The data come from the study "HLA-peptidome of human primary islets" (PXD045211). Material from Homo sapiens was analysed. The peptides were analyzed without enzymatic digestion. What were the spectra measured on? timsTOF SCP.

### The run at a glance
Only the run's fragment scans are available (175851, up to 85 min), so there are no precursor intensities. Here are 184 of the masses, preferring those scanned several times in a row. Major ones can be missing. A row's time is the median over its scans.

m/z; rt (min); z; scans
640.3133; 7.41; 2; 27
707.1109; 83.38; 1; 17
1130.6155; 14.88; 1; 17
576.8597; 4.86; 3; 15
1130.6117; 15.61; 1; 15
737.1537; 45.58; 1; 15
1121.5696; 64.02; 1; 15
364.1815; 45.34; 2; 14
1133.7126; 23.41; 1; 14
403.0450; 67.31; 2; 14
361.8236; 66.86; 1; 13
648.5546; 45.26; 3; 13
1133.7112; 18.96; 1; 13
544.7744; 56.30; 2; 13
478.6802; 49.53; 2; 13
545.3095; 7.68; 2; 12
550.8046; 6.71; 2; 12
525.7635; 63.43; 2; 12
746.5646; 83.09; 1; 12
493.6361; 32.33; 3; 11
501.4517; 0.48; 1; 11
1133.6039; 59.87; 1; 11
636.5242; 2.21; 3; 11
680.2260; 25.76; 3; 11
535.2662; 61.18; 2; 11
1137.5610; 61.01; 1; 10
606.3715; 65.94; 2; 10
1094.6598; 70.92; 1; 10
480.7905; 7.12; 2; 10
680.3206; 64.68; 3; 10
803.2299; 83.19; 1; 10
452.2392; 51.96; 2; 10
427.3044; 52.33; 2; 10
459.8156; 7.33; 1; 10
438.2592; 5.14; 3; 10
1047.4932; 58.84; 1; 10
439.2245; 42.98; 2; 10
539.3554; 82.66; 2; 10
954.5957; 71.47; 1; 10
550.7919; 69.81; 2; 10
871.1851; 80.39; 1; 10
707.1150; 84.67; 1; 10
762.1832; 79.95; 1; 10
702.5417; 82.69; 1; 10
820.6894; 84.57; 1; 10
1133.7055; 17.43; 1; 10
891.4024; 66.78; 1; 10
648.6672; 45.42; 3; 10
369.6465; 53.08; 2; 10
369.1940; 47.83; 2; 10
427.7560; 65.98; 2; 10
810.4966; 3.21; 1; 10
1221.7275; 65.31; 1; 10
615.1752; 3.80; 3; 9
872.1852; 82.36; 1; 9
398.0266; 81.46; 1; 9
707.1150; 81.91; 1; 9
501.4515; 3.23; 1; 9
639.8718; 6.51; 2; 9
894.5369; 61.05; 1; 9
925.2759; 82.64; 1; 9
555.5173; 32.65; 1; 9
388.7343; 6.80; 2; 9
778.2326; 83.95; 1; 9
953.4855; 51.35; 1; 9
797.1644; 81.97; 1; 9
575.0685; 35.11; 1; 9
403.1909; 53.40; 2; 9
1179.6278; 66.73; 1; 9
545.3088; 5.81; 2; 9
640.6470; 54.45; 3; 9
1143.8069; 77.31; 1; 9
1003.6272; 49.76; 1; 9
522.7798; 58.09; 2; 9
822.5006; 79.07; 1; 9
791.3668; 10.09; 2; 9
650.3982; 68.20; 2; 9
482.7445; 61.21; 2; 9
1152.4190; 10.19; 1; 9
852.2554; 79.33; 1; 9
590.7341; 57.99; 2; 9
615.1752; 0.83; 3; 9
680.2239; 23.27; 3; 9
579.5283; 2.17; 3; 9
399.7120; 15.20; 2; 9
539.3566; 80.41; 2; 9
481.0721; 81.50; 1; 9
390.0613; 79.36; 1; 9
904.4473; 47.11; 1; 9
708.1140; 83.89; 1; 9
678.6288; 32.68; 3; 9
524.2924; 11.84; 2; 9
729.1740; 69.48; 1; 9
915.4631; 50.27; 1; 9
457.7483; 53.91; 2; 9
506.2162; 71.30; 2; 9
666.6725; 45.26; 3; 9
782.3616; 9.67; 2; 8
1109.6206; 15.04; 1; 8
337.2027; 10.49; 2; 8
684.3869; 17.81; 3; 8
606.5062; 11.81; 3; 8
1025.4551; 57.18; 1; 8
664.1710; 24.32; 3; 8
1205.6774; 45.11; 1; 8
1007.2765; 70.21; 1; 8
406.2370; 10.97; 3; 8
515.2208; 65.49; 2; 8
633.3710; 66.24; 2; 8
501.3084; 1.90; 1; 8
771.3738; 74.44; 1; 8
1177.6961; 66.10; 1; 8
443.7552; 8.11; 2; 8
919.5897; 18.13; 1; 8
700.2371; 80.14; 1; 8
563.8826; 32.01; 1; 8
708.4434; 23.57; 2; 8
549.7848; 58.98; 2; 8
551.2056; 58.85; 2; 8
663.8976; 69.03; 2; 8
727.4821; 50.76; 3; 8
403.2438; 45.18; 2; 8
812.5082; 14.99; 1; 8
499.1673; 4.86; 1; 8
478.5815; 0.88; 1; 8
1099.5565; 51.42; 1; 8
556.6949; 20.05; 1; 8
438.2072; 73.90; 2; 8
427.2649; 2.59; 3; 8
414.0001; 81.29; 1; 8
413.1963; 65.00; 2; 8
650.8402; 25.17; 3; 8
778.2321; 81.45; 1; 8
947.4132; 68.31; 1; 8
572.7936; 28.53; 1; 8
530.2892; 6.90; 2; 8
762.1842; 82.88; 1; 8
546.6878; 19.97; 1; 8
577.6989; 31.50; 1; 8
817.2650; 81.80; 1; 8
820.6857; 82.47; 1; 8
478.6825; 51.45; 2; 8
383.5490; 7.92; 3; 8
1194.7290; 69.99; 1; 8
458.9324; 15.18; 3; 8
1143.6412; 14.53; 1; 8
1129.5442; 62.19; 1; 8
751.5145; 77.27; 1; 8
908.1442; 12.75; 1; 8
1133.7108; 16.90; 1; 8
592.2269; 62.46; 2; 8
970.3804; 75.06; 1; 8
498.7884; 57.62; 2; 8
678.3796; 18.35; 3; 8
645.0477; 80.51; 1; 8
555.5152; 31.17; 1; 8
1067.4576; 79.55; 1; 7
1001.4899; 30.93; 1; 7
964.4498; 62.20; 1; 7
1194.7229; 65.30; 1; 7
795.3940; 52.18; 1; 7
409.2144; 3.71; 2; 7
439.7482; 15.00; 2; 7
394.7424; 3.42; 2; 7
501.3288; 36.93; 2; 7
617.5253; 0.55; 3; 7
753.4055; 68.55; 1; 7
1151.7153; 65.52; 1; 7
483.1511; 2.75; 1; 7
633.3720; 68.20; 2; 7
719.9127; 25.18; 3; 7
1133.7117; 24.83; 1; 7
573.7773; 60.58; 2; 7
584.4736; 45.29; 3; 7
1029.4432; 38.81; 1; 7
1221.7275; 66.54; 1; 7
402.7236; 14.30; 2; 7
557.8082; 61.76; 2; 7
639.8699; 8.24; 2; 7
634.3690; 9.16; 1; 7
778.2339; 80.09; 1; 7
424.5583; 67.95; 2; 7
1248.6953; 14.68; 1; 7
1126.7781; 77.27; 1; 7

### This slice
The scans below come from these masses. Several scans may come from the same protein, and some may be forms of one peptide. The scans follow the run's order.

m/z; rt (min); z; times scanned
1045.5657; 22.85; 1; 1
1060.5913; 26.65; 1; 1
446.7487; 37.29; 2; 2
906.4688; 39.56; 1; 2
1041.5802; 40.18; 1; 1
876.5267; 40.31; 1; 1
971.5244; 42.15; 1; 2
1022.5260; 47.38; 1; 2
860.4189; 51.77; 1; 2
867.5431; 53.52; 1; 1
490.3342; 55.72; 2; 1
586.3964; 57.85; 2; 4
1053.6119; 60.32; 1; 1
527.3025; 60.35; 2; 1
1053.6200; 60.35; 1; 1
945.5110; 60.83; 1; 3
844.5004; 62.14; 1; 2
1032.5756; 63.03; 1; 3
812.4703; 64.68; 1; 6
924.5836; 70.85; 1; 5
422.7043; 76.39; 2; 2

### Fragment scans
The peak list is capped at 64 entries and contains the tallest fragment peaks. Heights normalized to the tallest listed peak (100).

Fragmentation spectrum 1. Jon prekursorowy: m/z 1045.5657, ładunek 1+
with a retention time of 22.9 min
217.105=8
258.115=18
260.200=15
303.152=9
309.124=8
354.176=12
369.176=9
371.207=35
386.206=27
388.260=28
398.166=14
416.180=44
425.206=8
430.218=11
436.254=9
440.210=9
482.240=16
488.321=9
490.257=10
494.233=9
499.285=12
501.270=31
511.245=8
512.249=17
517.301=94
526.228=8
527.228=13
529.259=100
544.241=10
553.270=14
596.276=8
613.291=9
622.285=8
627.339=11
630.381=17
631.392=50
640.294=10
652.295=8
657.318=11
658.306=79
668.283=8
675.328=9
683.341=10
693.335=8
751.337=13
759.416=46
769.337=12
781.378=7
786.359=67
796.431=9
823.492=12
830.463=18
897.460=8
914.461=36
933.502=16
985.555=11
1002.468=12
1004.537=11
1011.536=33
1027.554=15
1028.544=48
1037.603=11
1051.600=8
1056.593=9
Identified fragments: y2 260.200, y3 388.260, y4 517.301, y5 630.381, y6 759.416, y7 830.463, b4 416.180, b5 529.259, b6 658.306, b7 786.359, b8 914.461, y4-H2O 499.285, b4-H2O 398.166, b5-H2O 511.245, b5-NH3 512.249, b6-H2O 640.294, b7-NH3 769.337, a5 501.270, precursor-H2O 1027.554, precursor-NH3 1028.544, internal EQK 386.206
Assignment: SQAEIEQKI - almost certain
From: Ras association domain-containing protein 1 (RASSF1, Q9NS23)

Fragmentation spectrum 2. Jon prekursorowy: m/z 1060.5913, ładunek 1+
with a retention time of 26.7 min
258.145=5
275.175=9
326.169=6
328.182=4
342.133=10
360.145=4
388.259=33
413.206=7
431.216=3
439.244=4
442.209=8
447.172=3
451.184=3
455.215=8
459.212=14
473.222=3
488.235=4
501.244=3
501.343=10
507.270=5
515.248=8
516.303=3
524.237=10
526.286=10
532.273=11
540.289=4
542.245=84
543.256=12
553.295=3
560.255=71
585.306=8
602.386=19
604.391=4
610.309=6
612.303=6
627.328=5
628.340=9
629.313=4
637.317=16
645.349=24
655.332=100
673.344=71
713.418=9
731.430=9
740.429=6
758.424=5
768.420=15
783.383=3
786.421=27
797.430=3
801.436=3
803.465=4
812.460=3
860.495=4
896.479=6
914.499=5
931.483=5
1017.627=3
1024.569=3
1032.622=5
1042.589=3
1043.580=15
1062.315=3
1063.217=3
Identified fragments: y2 275.175, y3 388.259, y4 501.343, y5 602.386, y6 731.430, y7 860.495, b4 459.212, b5 560.255, b6 673.344, b7 786.421, b8 914.499, y6-H2O 713.418, b5-H2O 542.245, b6-H2O 655.332, b7-H2O 768.420, b8-H2O 896.479, a4 431.216, a5 532.273, a6 645.349, a7 758.424, precursor-H2O 1042.589, precursor-NH3 1043.580, internal EET-H2O 342.133, internal EET 360.145, internal LEET 473.222, b5-H2O isotope 543.256
Assignment: SLEETIIQK - almost certain
From: Golgi-specific brefeldin A-resistance guanine nucleotide exchange factor 1 (GBF1, Q92538)

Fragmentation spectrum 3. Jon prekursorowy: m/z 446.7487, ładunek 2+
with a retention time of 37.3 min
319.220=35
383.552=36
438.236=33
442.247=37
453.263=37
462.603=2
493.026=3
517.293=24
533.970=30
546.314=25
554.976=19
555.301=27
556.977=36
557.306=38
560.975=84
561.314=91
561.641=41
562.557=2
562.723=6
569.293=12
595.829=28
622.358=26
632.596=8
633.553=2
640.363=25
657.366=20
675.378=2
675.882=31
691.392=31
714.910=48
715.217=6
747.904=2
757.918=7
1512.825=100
Identified fragments: no assignments
Assignment: unassigned

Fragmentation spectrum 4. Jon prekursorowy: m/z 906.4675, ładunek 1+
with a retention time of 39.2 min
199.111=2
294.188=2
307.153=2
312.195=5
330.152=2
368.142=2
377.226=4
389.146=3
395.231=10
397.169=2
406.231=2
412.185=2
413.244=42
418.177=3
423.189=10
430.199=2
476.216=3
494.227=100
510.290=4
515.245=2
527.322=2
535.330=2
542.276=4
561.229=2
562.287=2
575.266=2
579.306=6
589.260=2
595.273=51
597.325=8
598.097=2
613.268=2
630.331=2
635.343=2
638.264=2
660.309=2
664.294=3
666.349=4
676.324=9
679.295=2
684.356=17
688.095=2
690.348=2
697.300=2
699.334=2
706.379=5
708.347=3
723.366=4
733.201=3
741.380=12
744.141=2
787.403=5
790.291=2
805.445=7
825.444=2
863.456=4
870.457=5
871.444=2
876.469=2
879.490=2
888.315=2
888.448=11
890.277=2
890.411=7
Identified fragments: y4 397.169, y5 494.227, y6 595.273, y7 708.347, b2 199.111, b3 312.195, b4 413.244, b5 510.290, b6 597.325, b7 684.356, b8 741.380, y5-H2O 476.216, y7-H2O 690.348, y8-H2O 787.403, b4-H2O 395.231, b6-H2O 579.306, b7-H2O 666.349, b8-H2O 723.366, precursor-H2O 888.448
Assignment: TPITPSSGF - almost certain
From: Sodium-dependent phosphate transporter 1 (SLC20A1, Q8WUM9) (or a close relative)

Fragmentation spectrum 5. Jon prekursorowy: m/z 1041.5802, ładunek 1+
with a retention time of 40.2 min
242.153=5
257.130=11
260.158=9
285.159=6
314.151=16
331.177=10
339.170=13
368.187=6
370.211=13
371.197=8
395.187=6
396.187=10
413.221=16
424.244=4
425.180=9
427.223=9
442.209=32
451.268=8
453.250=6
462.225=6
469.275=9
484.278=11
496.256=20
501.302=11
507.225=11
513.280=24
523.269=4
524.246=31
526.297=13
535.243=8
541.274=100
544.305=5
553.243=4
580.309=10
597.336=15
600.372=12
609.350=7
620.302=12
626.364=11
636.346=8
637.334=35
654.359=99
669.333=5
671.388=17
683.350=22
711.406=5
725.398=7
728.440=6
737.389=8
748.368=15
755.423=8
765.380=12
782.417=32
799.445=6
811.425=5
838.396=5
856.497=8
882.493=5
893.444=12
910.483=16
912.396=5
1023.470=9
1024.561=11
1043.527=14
Identified fragments: y2 260.158, y4 501.302, y5 600.372, y6 728.440, y7 856.497, b3 314.151, b4 442.209, b5 541.274, b6 654.359, b7 782.417, b8 910.483, y2-H2O 242.153, y3-H2O 370.211, y4-NH3 484.278, y6-NH3 711.406, b4-NH3 425.180, b5-H2O 523.269, b5-NH3 524.246, b6-H2O 636.346, b6-NH3 637.334, b7-NH3 765.380, b8-NH3 893.444, a5 513.280, a6 626.364, a8 882.493, precursor-NH3 1024.561, internal QQ 257.130, internal QQVL 469.275
Assignment: GQQQVLQQL - almost certain
From: 1-phosphatidylinositol 4,5-bisphosphate phosphodiesterase beta-3 (PLCB3, Q01970)

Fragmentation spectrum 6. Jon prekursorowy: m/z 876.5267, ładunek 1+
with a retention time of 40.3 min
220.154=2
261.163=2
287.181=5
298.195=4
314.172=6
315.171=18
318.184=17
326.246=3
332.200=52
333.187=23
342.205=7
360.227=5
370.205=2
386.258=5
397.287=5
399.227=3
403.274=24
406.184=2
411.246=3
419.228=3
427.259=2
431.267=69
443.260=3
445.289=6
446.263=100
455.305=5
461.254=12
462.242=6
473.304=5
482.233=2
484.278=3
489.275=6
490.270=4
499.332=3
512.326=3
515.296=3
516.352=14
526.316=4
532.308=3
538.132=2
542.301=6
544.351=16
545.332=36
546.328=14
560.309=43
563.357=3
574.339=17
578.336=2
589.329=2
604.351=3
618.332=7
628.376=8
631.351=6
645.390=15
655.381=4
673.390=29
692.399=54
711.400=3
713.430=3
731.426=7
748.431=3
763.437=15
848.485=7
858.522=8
Identified fragments: y4 446.263, y5 545.332, y6 692.399, y7 763.437, b3 332.200, b4 431.267, b5 544.351, b6 673.390, y3-H2O 315.171, b6-H2O 655.381, a4 403.274, a5 516.352, a6 645.390, internal AFV 318.184, internal VLE 342.205, internal FVL 360.227, internal VLEG 399.227, internal FVLE 489.275, internal FVLE isotope 490.270, y5 isotope 546.328
Assignment: IAFVLEGK - almost certain
From: Trans-Golgi network integral membrane protein 2 (TGOLN2, O43493)

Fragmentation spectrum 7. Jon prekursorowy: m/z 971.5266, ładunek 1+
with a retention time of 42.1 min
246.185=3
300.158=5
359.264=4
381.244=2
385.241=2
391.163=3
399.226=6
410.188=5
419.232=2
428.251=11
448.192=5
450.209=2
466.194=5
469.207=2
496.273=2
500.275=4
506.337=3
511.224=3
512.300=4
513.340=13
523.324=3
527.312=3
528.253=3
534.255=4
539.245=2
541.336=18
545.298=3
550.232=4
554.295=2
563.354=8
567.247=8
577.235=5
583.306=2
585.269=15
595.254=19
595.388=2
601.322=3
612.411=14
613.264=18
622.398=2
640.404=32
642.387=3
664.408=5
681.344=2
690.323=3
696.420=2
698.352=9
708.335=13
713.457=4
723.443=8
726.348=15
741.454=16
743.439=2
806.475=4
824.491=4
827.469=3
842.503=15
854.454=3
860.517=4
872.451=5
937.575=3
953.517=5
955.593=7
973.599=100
Identified fragments: y2 246.185, y3 359.264, y4 506.337, y5 563.354, y6 664.408, y7 827.469, b5 466.194, b6 613.264, b7 726.348, b8 854.454, b4-H2O 391.163, b5-H2O 448.192, b6-H2O 595.254, b7-H2O 708.335, a6 585.269, a7 698.352, precursor-H2O 953.517, internal TGFI 419.232, internal YTGF 469.207
Assignment: GSYTGFIKV - almost certain
From: Ras association domain-containing protein 1 (RASSF1, Q9NS23)

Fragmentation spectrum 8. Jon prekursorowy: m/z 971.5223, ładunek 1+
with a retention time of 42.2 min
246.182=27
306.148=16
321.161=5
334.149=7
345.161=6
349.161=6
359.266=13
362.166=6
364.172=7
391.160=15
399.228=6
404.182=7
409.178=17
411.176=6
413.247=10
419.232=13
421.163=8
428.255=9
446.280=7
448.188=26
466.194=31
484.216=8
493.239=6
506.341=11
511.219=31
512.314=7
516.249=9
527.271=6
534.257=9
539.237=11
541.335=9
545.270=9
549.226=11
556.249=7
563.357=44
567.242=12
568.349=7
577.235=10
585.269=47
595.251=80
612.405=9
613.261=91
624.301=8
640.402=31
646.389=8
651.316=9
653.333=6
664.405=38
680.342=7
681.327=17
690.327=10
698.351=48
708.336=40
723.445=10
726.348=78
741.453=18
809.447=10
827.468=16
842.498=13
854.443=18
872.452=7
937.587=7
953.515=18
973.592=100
Same precursor as scan 7 and at about the same time. The peaks in common include that scan's b6, b7, b8, y2, y3, y5, y6 and y7.
Identified fragments: y2 246.182, y3 359.266, y5 563.357, y6 664.405, y7 827.468, b5 466.194, b6 613.261, b7 726.348, b8 854.443, y6-H2O 646.389, b4-H2O 391.160, b5-H2O 448.188, b6-H2O 595.251, b7-H2O 708.336, a6 585.269, a7 698.351, precursor-H2O 953.515, internal TGF 306.148, internal SYTG 409.178, internal TGFI 419.232, internal GFIK 446.280
Assignment: GSYTGFIKV - almost certain
From: Ras association domain-containing protein 1 (RASSF1, Q9NS23)

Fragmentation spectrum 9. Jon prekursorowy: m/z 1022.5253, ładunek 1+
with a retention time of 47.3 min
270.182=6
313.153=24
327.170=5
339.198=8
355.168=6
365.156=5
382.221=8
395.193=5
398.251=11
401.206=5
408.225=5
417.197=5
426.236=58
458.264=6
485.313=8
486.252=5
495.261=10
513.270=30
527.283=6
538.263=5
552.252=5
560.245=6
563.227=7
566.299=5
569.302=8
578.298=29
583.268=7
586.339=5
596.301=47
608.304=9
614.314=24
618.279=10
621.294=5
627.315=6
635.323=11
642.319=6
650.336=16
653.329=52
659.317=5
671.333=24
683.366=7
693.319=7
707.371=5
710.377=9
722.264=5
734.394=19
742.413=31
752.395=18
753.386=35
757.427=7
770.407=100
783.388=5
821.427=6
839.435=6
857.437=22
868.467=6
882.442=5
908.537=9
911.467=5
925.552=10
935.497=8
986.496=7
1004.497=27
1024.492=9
Identified fragments: y7 710.377, y9 935.497, b3 313.153, b4 426.236, b5 513.270, b6 614.314, b7 671.333, b8 770.407, b9 857.437, b5-H2O 495.261, b6-H2O 596.301, b7-H2O 653.329, b8-H2O 752.395, b8-NH3 753.386, b9-H2O 839.435, a8 742.413, precursor-H2O 1004.497, internal PQL 339.198, internal PQLST 527.283
Assignment: SPQLSTGVSF - almost certain
From: Mucin-1 (MUC1, P15941)

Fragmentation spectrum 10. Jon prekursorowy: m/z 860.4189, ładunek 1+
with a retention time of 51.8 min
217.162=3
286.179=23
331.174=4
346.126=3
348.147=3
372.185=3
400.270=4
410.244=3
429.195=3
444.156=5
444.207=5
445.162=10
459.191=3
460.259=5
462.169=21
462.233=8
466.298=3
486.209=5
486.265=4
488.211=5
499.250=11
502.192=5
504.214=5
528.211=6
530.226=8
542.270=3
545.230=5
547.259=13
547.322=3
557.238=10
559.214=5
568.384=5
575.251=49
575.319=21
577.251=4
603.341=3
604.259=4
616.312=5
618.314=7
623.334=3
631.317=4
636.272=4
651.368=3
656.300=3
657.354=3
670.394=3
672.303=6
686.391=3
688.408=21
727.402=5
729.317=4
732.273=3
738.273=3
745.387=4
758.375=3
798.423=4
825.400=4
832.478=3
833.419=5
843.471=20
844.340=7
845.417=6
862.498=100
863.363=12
Identified fragments: y3 286.179, b5 462.169, b6 575.251, b7 672.303, b8 729.317, b5-H2O 444.156, b6-H2O 557.238, a6 547.259
Assignment: GMASDIPGL - almost certain
From: Golgi-specific brefeldin A-resistance guanine nucleotide exchange factor 1 (GBF1, Q92538)

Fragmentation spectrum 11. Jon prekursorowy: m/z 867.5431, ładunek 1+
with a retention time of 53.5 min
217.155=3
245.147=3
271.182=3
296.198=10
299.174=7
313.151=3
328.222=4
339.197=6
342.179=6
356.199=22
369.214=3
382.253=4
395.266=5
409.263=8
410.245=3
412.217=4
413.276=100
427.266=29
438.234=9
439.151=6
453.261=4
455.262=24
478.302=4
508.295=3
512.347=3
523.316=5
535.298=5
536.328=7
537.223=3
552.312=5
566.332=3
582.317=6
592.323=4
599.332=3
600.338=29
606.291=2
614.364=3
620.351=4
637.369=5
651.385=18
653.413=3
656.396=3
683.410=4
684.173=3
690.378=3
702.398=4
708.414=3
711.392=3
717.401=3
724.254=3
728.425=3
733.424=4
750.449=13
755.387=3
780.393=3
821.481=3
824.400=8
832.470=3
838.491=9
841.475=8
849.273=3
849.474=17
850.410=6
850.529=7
Identified fragments: y2 217.155, y4 413.276, y5 512.347, y7 683.410, b3 299.174, b4 356.199, b5 455.262, b6 552.312, b7 651.385, b8 750.449, y4-H2O 395.266, b5-NH3 438.234, b6-NH3 535.298, b8-NH3 733.424, a3 271.182, a5 427.266, internal VPV 296.198
Assignment: ALNGVPVVV - almost certain
From: Breast carcinoma-amplified sequence 1 (BCAS1, O75363)

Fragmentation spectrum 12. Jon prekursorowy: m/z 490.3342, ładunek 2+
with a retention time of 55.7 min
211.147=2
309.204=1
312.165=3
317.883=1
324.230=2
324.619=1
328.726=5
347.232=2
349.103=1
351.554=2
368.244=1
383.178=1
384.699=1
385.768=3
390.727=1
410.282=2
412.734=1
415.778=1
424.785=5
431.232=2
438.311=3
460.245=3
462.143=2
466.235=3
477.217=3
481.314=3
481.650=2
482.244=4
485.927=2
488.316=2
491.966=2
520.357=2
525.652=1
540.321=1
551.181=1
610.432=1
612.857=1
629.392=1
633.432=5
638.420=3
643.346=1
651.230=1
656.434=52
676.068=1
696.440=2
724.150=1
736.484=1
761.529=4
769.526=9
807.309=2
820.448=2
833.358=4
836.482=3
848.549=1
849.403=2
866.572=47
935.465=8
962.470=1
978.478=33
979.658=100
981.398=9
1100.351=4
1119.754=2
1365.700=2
Identified fragments: y3 347.232, y6 656.434, y6++ 328.726, y7 769.526, y8 866.572, b2 211.147, b3 324.230, b6 633.432, b7 761.529, b8 848.549, b8++ 424.785, y6-H2O 638.420, b8-H2O++ 415.778, precursor-H2O++ 481.314, precursor 979.658, internal PLVK 438.311, internal PLPLV 520.357
Assignment: IPLPLVKSL - almost certain
From: RNA cytidine acetyltransferase (NAT10, Q9H0A0)

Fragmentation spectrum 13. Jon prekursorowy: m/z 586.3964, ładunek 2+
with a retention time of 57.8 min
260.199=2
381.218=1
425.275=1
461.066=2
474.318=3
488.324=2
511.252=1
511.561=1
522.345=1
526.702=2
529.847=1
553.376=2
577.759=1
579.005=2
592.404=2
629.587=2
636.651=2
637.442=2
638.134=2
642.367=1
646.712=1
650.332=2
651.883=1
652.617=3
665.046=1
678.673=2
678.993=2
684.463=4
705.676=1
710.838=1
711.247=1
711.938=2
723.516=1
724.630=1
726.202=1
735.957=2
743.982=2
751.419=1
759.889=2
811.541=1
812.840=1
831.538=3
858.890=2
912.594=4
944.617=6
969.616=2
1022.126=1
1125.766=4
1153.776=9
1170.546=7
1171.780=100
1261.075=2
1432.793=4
Identified fragments: y2 260.199, y6 684.463, y7 831.538, y8 944.617, y9++ 522.345, b4 488.324, b7 811.541, b8 912.594, precursor 1171.780
Assignment: KVLFPLLTKL - highly likely
From: Golgi-specific brefeldin A-resistance guanine nucleotide exchange factor 1 (GBF1, Q92538)

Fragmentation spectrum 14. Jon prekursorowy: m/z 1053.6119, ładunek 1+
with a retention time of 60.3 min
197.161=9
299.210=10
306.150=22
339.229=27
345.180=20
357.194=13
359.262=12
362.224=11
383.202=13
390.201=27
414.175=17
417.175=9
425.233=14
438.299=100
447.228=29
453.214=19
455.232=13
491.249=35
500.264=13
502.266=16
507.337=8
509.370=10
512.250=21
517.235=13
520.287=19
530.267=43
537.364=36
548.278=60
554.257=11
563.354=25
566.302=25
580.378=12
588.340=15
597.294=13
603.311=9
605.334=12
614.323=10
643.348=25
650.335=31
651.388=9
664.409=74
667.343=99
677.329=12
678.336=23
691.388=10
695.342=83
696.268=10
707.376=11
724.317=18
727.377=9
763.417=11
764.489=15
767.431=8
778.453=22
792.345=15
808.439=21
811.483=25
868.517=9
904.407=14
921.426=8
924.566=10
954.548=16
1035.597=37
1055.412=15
Identified fragments: y3 359.262, y5 563.354, y6 664.409, y7 811.483, y8 924.566, b3 390.201, b4 491.249, b5 548.278, b6 695.342, b7 808.439, b5-H2O 530.267, b6-H2O 677.329, a3 362.224, a5 520.287, a6 667.343, precursor-H2O 1035.597, internal FTG 306.150, internal FTGF 453.214
Assignment: ELFTGFIKV - almost certain
From: E3 ubiquitin-protein ligase synoviolin (SYVN1, Q86TM6)

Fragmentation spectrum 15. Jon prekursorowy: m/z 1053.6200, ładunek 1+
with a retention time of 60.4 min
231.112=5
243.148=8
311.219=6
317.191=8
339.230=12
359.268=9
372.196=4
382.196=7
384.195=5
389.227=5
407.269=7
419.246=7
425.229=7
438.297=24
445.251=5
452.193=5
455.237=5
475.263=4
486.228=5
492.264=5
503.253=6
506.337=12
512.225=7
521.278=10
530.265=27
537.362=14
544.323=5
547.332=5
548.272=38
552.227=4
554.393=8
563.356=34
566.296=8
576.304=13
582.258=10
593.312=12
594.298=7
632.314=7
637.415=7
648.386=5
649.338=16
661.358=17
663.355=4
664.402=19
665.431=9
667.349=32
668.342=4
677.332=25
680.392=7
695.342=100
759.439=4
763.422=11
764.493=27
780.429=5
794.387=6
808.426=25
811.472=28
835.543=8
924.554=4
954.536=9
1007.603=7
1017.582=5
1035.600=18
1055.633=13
Same precursor as scan 14 and at about the same time. Shared peaks include that scan's b5, b6, b7, y3, y5, y6, y7 and y8.
Identified fragments: y3 359.268, y4 506.337, y5 563.356, y6 664.402, y7 811.472, y8 924.554, b5 548.272, b6 695.342, b7 808.426, b5-H2O 530.265, b6-H2O 677.332, a6 667.349, a7 780.429, a6 isotope 668.342
Assignment: ELFTGFIKV - almost certain
From: E3 ubiquitin-protein ligase synoviolin (SYVN1, Q86TM6)

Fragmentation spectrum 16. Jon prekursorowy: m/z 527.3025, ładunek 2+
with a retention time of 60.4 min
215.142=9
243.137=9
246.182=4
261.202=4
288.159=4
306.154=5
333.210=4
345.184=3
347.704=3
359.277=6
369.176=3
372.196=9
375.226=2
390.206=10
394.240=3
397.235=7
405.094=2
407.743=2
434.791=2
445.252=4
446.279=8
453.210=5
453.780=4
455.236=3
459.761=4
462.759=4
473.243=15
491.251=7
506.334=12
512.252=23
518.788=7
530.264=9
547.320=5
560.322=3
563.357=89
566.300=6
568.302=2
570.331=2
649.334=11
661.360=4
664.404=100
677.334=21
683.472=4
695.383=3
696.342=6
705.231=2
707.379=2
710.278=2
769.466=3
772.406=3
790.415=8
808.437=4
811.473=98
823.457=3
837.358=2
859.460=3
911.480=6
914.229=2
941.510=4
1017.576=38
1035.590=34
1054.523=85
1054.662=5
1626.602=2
Same neutral mass as scan 14, at another charge and at about the same time. The peaks in common include scan 14's b3, b4, b7, y5, y6 and y7.
Identified fragments: y2 246.182, y4 506.334, y5 563.357, y6 664.404, y7 811.473, b2 243.137, b3 390.206, b4 491.251, b7 808.437, y7-H2O++ 397.235, y8-H2O++ 453.780, b3-H2O 372.196, b4-H2O 473.243, b5-H2O 530.264, b6-H2O 677.334, b7-H2O 790.415, b8-H2O++ 459.761, a2 215.142, precursor-NH3++ 518.788, internal GFIK 446.279, internal FTGF 453.210
Assignment: ELFTGFIKV - almost certain
From: E3 ubiquitin-protein ligase synoviolin (SYVN1, Q86TM6)

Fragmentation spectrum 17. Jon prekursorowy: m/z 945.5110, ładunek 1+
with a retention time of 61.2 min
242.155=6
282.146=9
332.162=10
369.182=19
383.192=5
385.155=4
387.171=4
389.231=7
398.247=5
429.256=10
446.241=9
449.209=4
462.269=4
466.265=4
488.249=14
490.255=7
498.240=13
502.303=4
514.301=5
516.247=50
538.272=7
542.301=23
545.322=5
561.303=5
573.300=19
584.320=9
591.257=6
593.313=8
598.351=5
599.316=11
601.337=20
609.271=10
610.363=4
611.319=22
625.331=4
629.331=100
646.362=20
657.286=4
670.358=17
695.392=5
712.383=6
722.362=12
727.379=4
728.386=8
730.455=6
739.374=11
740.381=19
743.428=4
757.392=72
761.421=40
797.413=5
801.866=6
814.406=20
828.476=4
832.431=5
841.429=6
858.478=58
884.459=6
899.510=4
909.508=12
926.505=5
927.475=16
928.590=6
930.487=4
Identified fragments: y7 761.421, y8 858.478, b3 282.146, b4 369.182, b5 516.247, b6 629.331, b7 757.392, b8 814.406, y6-H2O 646.362, b5-H2O 498.240, b6-H2O 611.319, b7-H2O 739.374, a5 488.249, a6 601.337, internal LQ 242.155, internal PSF 332.162, internal FLQG 446.241, internal PPSFL 542.301, internal PSFLQ 573.300, internal PPSFLQ 670.358
Assignment: SPPSFLQGL - almost certain
From: Zinc finger protein 703 (ZNF703, Q9H7S9)

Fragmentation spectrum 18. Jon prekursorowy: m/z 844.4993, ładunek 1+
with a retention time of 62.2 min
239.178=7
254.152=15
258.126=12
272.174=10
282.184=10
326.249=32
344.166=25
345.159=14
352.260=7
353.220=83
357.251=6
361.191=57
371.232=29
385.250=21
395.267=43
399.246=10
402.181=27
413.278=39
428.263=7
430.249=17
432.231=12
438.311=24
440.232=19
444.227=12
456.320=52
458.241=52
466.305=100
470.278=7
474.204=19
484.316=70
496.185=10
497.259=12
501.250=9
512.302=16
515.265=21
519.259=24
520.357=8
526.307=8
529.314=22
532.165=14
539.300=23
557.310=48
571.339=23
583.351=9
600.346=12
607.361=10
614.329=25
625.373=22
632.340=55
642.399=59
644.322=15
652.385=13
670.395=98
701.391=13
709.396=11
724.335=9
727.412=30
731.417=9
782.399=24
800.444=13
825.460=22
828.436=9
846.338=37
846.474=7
Identified fragments: y3 361.191, y4 432.231, y5 519.259, y6 632.340, y7 731.417, b3 326.249, b4 413.278, b5 484.316, b6 670.395, b7 727.412, y5-H2O 501.250, y6-H2O 614.329, b4-H2O 395.267, b5-H2O 466.305, b6-H2O 652.385, b7-H2O 709.396, a5 456.320, a6 642.399, internal SAW 345.159, internal VLSA 371.232, internal SAWG 402.181, internal LSAW 458.241
Assignment: IVLSAWGV - almost certain
From: Ribonuclease kappa (RNASEK, Q6P5S7)

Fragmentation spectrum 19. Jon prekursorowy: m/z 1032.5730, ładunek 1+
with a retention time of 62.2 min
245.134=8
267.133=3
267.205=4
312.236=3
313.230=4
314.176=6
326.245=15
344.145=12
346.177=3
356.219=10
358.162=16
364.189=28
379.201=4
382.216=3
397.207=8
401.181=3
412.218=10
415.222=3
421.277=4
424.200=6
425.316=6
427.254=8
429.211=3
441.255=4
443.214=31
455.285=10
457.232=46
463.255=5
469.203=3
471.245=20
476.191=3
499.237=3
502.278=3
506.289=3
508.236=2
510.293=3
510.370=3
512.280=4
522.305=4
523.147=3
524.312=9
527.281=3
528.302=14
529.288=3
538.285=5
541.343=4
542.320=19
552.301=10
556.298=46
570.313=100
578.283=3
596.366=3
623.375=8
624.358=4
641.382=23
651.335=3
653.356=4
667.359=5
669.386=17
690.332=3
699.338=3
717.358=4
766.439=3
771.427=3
Identified fragments: y2 267.133, y3 364.189, y4 463.255, y5 578.283, b3 326.245, b4 455.285, b5 570.313, b6 669.386, b7 766.439, y3-H2O 346.177, b5-H2O 552.301, a5 542.320, a6 641.382, internal EDV 344.145, internal LIE 356.219, internal IED 358.162, internal IEDV 457.232, internal LIED 471.245
Assignment: VLIEDVPFT - almost certain
From: Ribonuclease kappa (RNASEK, Q6P5S7)

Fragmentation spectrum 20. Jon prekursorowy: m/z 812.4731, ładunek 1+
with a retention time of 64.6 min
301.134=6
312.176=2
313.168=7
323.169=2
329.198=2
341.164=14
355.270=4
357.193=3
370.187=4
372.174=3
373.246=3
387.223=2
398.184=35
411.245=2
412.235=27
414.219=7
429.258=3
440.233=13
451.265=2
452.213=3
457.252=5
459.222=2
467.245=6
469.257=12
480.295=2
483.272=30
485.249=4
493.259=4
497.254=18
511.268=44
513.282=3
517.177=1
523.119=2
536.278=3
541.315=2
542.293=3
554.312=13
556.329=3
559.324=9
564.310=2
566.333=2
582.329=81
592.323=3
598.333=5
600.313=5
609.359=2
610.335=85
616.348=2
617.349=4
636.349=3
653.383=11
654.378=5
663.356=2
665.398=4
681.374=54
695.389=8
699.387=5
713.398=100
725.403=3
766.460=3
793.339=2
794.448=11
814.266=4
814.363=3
Identified fragments: y4 373.246, y5 559.324, y6 616.348, y7 713.398, b4 440.233, b5 497.254, b6 610.335, b7 681.374, b6-H2O 592.323, b7-H2O 663.356, a4 412.235, a5 469.257, a7 653.383, precursor-H2O 794.448, internal GWG 301.134, internal PGW 341.164, internal WGI 357.193, internal PGWG 398.184, internal GWGI 414.219, internal PGWGI 511.268, a7 isotope 654.378
Assignment: VPGWGIAL - almost certain
From: Mucin-1 (MUC1, P15941)

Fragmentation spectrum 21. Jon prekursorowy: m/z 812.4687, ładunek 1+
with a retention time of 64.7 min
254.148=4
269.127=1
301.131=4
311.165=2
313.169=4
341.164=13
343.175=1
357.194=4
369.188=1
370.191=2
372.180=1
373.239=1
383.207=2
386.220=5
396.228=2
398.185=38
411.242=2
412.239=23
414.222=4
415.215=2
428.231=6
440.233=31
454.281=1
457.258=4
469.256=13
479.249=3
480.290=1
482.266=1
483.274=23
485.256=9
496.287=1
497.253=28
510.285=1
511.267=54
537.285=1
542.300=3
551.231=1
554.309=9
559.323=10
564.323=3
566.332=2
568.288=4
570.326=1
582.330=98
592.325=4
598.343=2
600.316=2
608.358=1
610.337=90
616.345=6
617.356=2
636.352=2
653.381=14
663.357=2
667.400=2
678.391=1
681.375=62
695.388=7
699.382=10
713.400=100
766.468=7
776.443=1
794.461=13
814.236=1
Same precursor as scan 20 and at about the same time. Recurring here: scan 20's b4, b5, b6, b7, y4, y5, y6 and y7.
Identified fragments: y4 373.239, y5 559.323, y6 616.345, y7 713.400, b3 254.148, b4 440.233, b5 497.253, b6 610.337, b7 681.375, b5-H2O 479.249, b6-H2O 592.325, b7-H2O 663.357, a4 412.239, a5 469.256, a7 653.381, precursor-H2O 794.461, internal GWG 301.131, internal PGW 341.164, internal WGI 357.194, internal PGWG 398.185, internal WGIA 428.231, internal PGWGI 511.267, y6 isotope 617.356
Assignment: VPGWGIAL - almost certain
From: Mucin-1 (MUC1, P15941)

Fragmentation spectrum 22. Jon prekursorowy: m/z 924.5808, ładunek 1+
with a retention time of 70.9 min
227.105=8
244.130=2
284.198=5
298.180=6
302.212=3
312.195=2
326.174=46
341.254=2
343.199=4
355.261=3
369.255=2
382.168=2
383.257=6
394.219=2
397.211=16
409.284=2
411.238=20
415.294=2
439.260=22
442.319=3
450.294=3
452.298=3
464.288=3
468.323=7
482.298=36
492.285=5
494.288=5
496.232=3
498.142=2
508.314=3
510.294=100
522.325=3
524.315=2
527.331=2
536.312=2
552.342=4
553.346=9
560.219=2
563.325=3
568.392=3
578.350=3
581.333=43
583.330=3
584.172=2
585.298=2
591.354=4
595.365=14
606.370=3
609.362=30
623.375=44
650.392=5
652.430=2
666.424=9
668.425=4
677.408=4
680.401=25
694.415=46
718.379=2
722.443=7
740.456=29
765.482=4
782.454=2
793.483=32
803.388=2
Identified fragments: y3 302.212, y4 415.294, y7 740.456, b5 510.294, b6 623.375, b7 694.415, b8 793.483, y3-H2O 284.198, y7-H2O 722.443, b5-H2O 492.285, a5 482.298, a7 666.424, a8 765.482, internal PE 227.105, internal PEV 326.174, internal LPEV 439.260, internal PEVLAV 609.362
Assignment: ALPEVLAVI - more likely than not; else PEVLAVIAI - less likely
From: RNA cytidine acetyltransferase (NAT10, Q9H0A0), if the peptide is right

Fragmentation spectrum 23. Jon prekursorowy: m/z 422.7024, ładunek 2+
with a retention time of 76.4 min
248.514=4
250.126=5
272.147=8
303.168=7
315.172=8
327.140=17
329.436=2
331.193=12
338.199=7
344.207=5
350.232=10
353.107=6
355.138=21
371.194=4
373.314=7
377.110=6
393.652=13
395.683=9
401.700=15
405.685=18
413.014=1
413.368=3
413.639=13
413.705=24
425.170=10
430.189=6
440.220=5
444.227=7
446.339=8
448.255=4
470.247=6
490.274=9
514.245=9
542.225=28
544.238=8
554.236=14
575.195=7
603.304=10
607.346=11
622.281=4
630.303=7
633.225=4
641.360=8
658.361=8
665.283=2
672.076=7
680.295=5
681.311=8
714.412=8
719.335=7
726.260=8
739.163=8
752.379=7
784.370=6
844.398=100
Identified fragments: no assignments
Assignment: not identified

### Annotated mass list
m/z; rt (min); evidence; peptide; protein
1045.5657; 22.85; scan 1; SQAEIEQKI; RASSF1
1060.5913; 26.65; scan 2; SLEETIIQK; GBF1
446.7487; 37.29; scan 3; unlabelled; -
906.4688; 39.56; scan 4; TPITPSSGF; SLC20A1 (or a close relative)
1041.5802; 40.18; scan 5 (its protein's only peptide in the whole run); GQQQVLQQL; PLCB3 (rests on one peptide)
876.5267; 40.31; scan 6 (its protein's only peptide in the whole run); IAFVLEGK; TGOLN2 (rests on one peptide)
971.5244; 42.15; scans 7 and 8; GSYTGFIKV; RASSF1
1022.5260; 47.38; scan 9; SPQLSTGVSF; MUC1
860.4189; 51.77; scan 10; GMASDIPGL; GBF1
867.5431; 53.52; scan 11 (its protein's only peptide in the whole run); ALNGVPVVV; BCAS1 (rests on one peptide)
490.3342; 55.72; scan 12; IPLPLVKSL; NAT10
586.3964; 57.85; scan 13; KVLFPLLTKL; GBF1
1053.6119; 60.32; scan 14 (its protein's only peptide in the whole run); ELFTGFIKV; SYVN1 (rests on one peptide)
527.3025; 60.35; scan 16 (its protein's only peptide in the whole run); ELFTGFIKV; SYVN1 (rests on one peptide)
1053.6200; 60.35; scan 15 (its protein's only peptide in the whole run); ELFTGFIKV; SYVN1 (rests on one peptide)
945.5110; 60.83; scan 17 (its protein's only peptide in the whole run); SPPSFLQGL; ZNF703 (rests on one peptide)
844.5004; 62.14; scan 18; IVLSAWGV; RNASEK
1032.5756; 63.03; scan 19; VLIEDVPFT; RNASEK
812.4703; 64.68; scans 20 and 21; VPGWGIAL; MUC1
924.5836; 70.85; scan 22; ALPEVLAVI (uncertain); NAT10, if the peptide is right
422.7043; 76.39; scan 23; unlabelled; -

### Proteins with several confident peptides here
- Scans 1, 7 and 8: 2 peptides of Ras association domain-containing protein 1 (RASSF1, Q9NS23). These scans cover residues 135-143 and 162-170 of its 344 residues.
- Scans 2, 10 and 13: 3 peptides of Golgi-specific brefeldin A-resistance guanine nucleotide exchange factor 1 (GBF1, Q92538). These scans cover residues 637-645, 946-954 and 1592-1601 of its 1860 residues.
- Scans 9, 20 and 21: 2 peptides of Mucin-1 (MUC1, P15941). These scans cover residues 1033-1042 and 1156-1163 of its 1255 residues.
- Scans 18 and 19: 2 peptides of Ribonuclease kappa (RNASEK, Q6P5S7). These scans cover residues 55-62 and 78-86 of its 137 residues.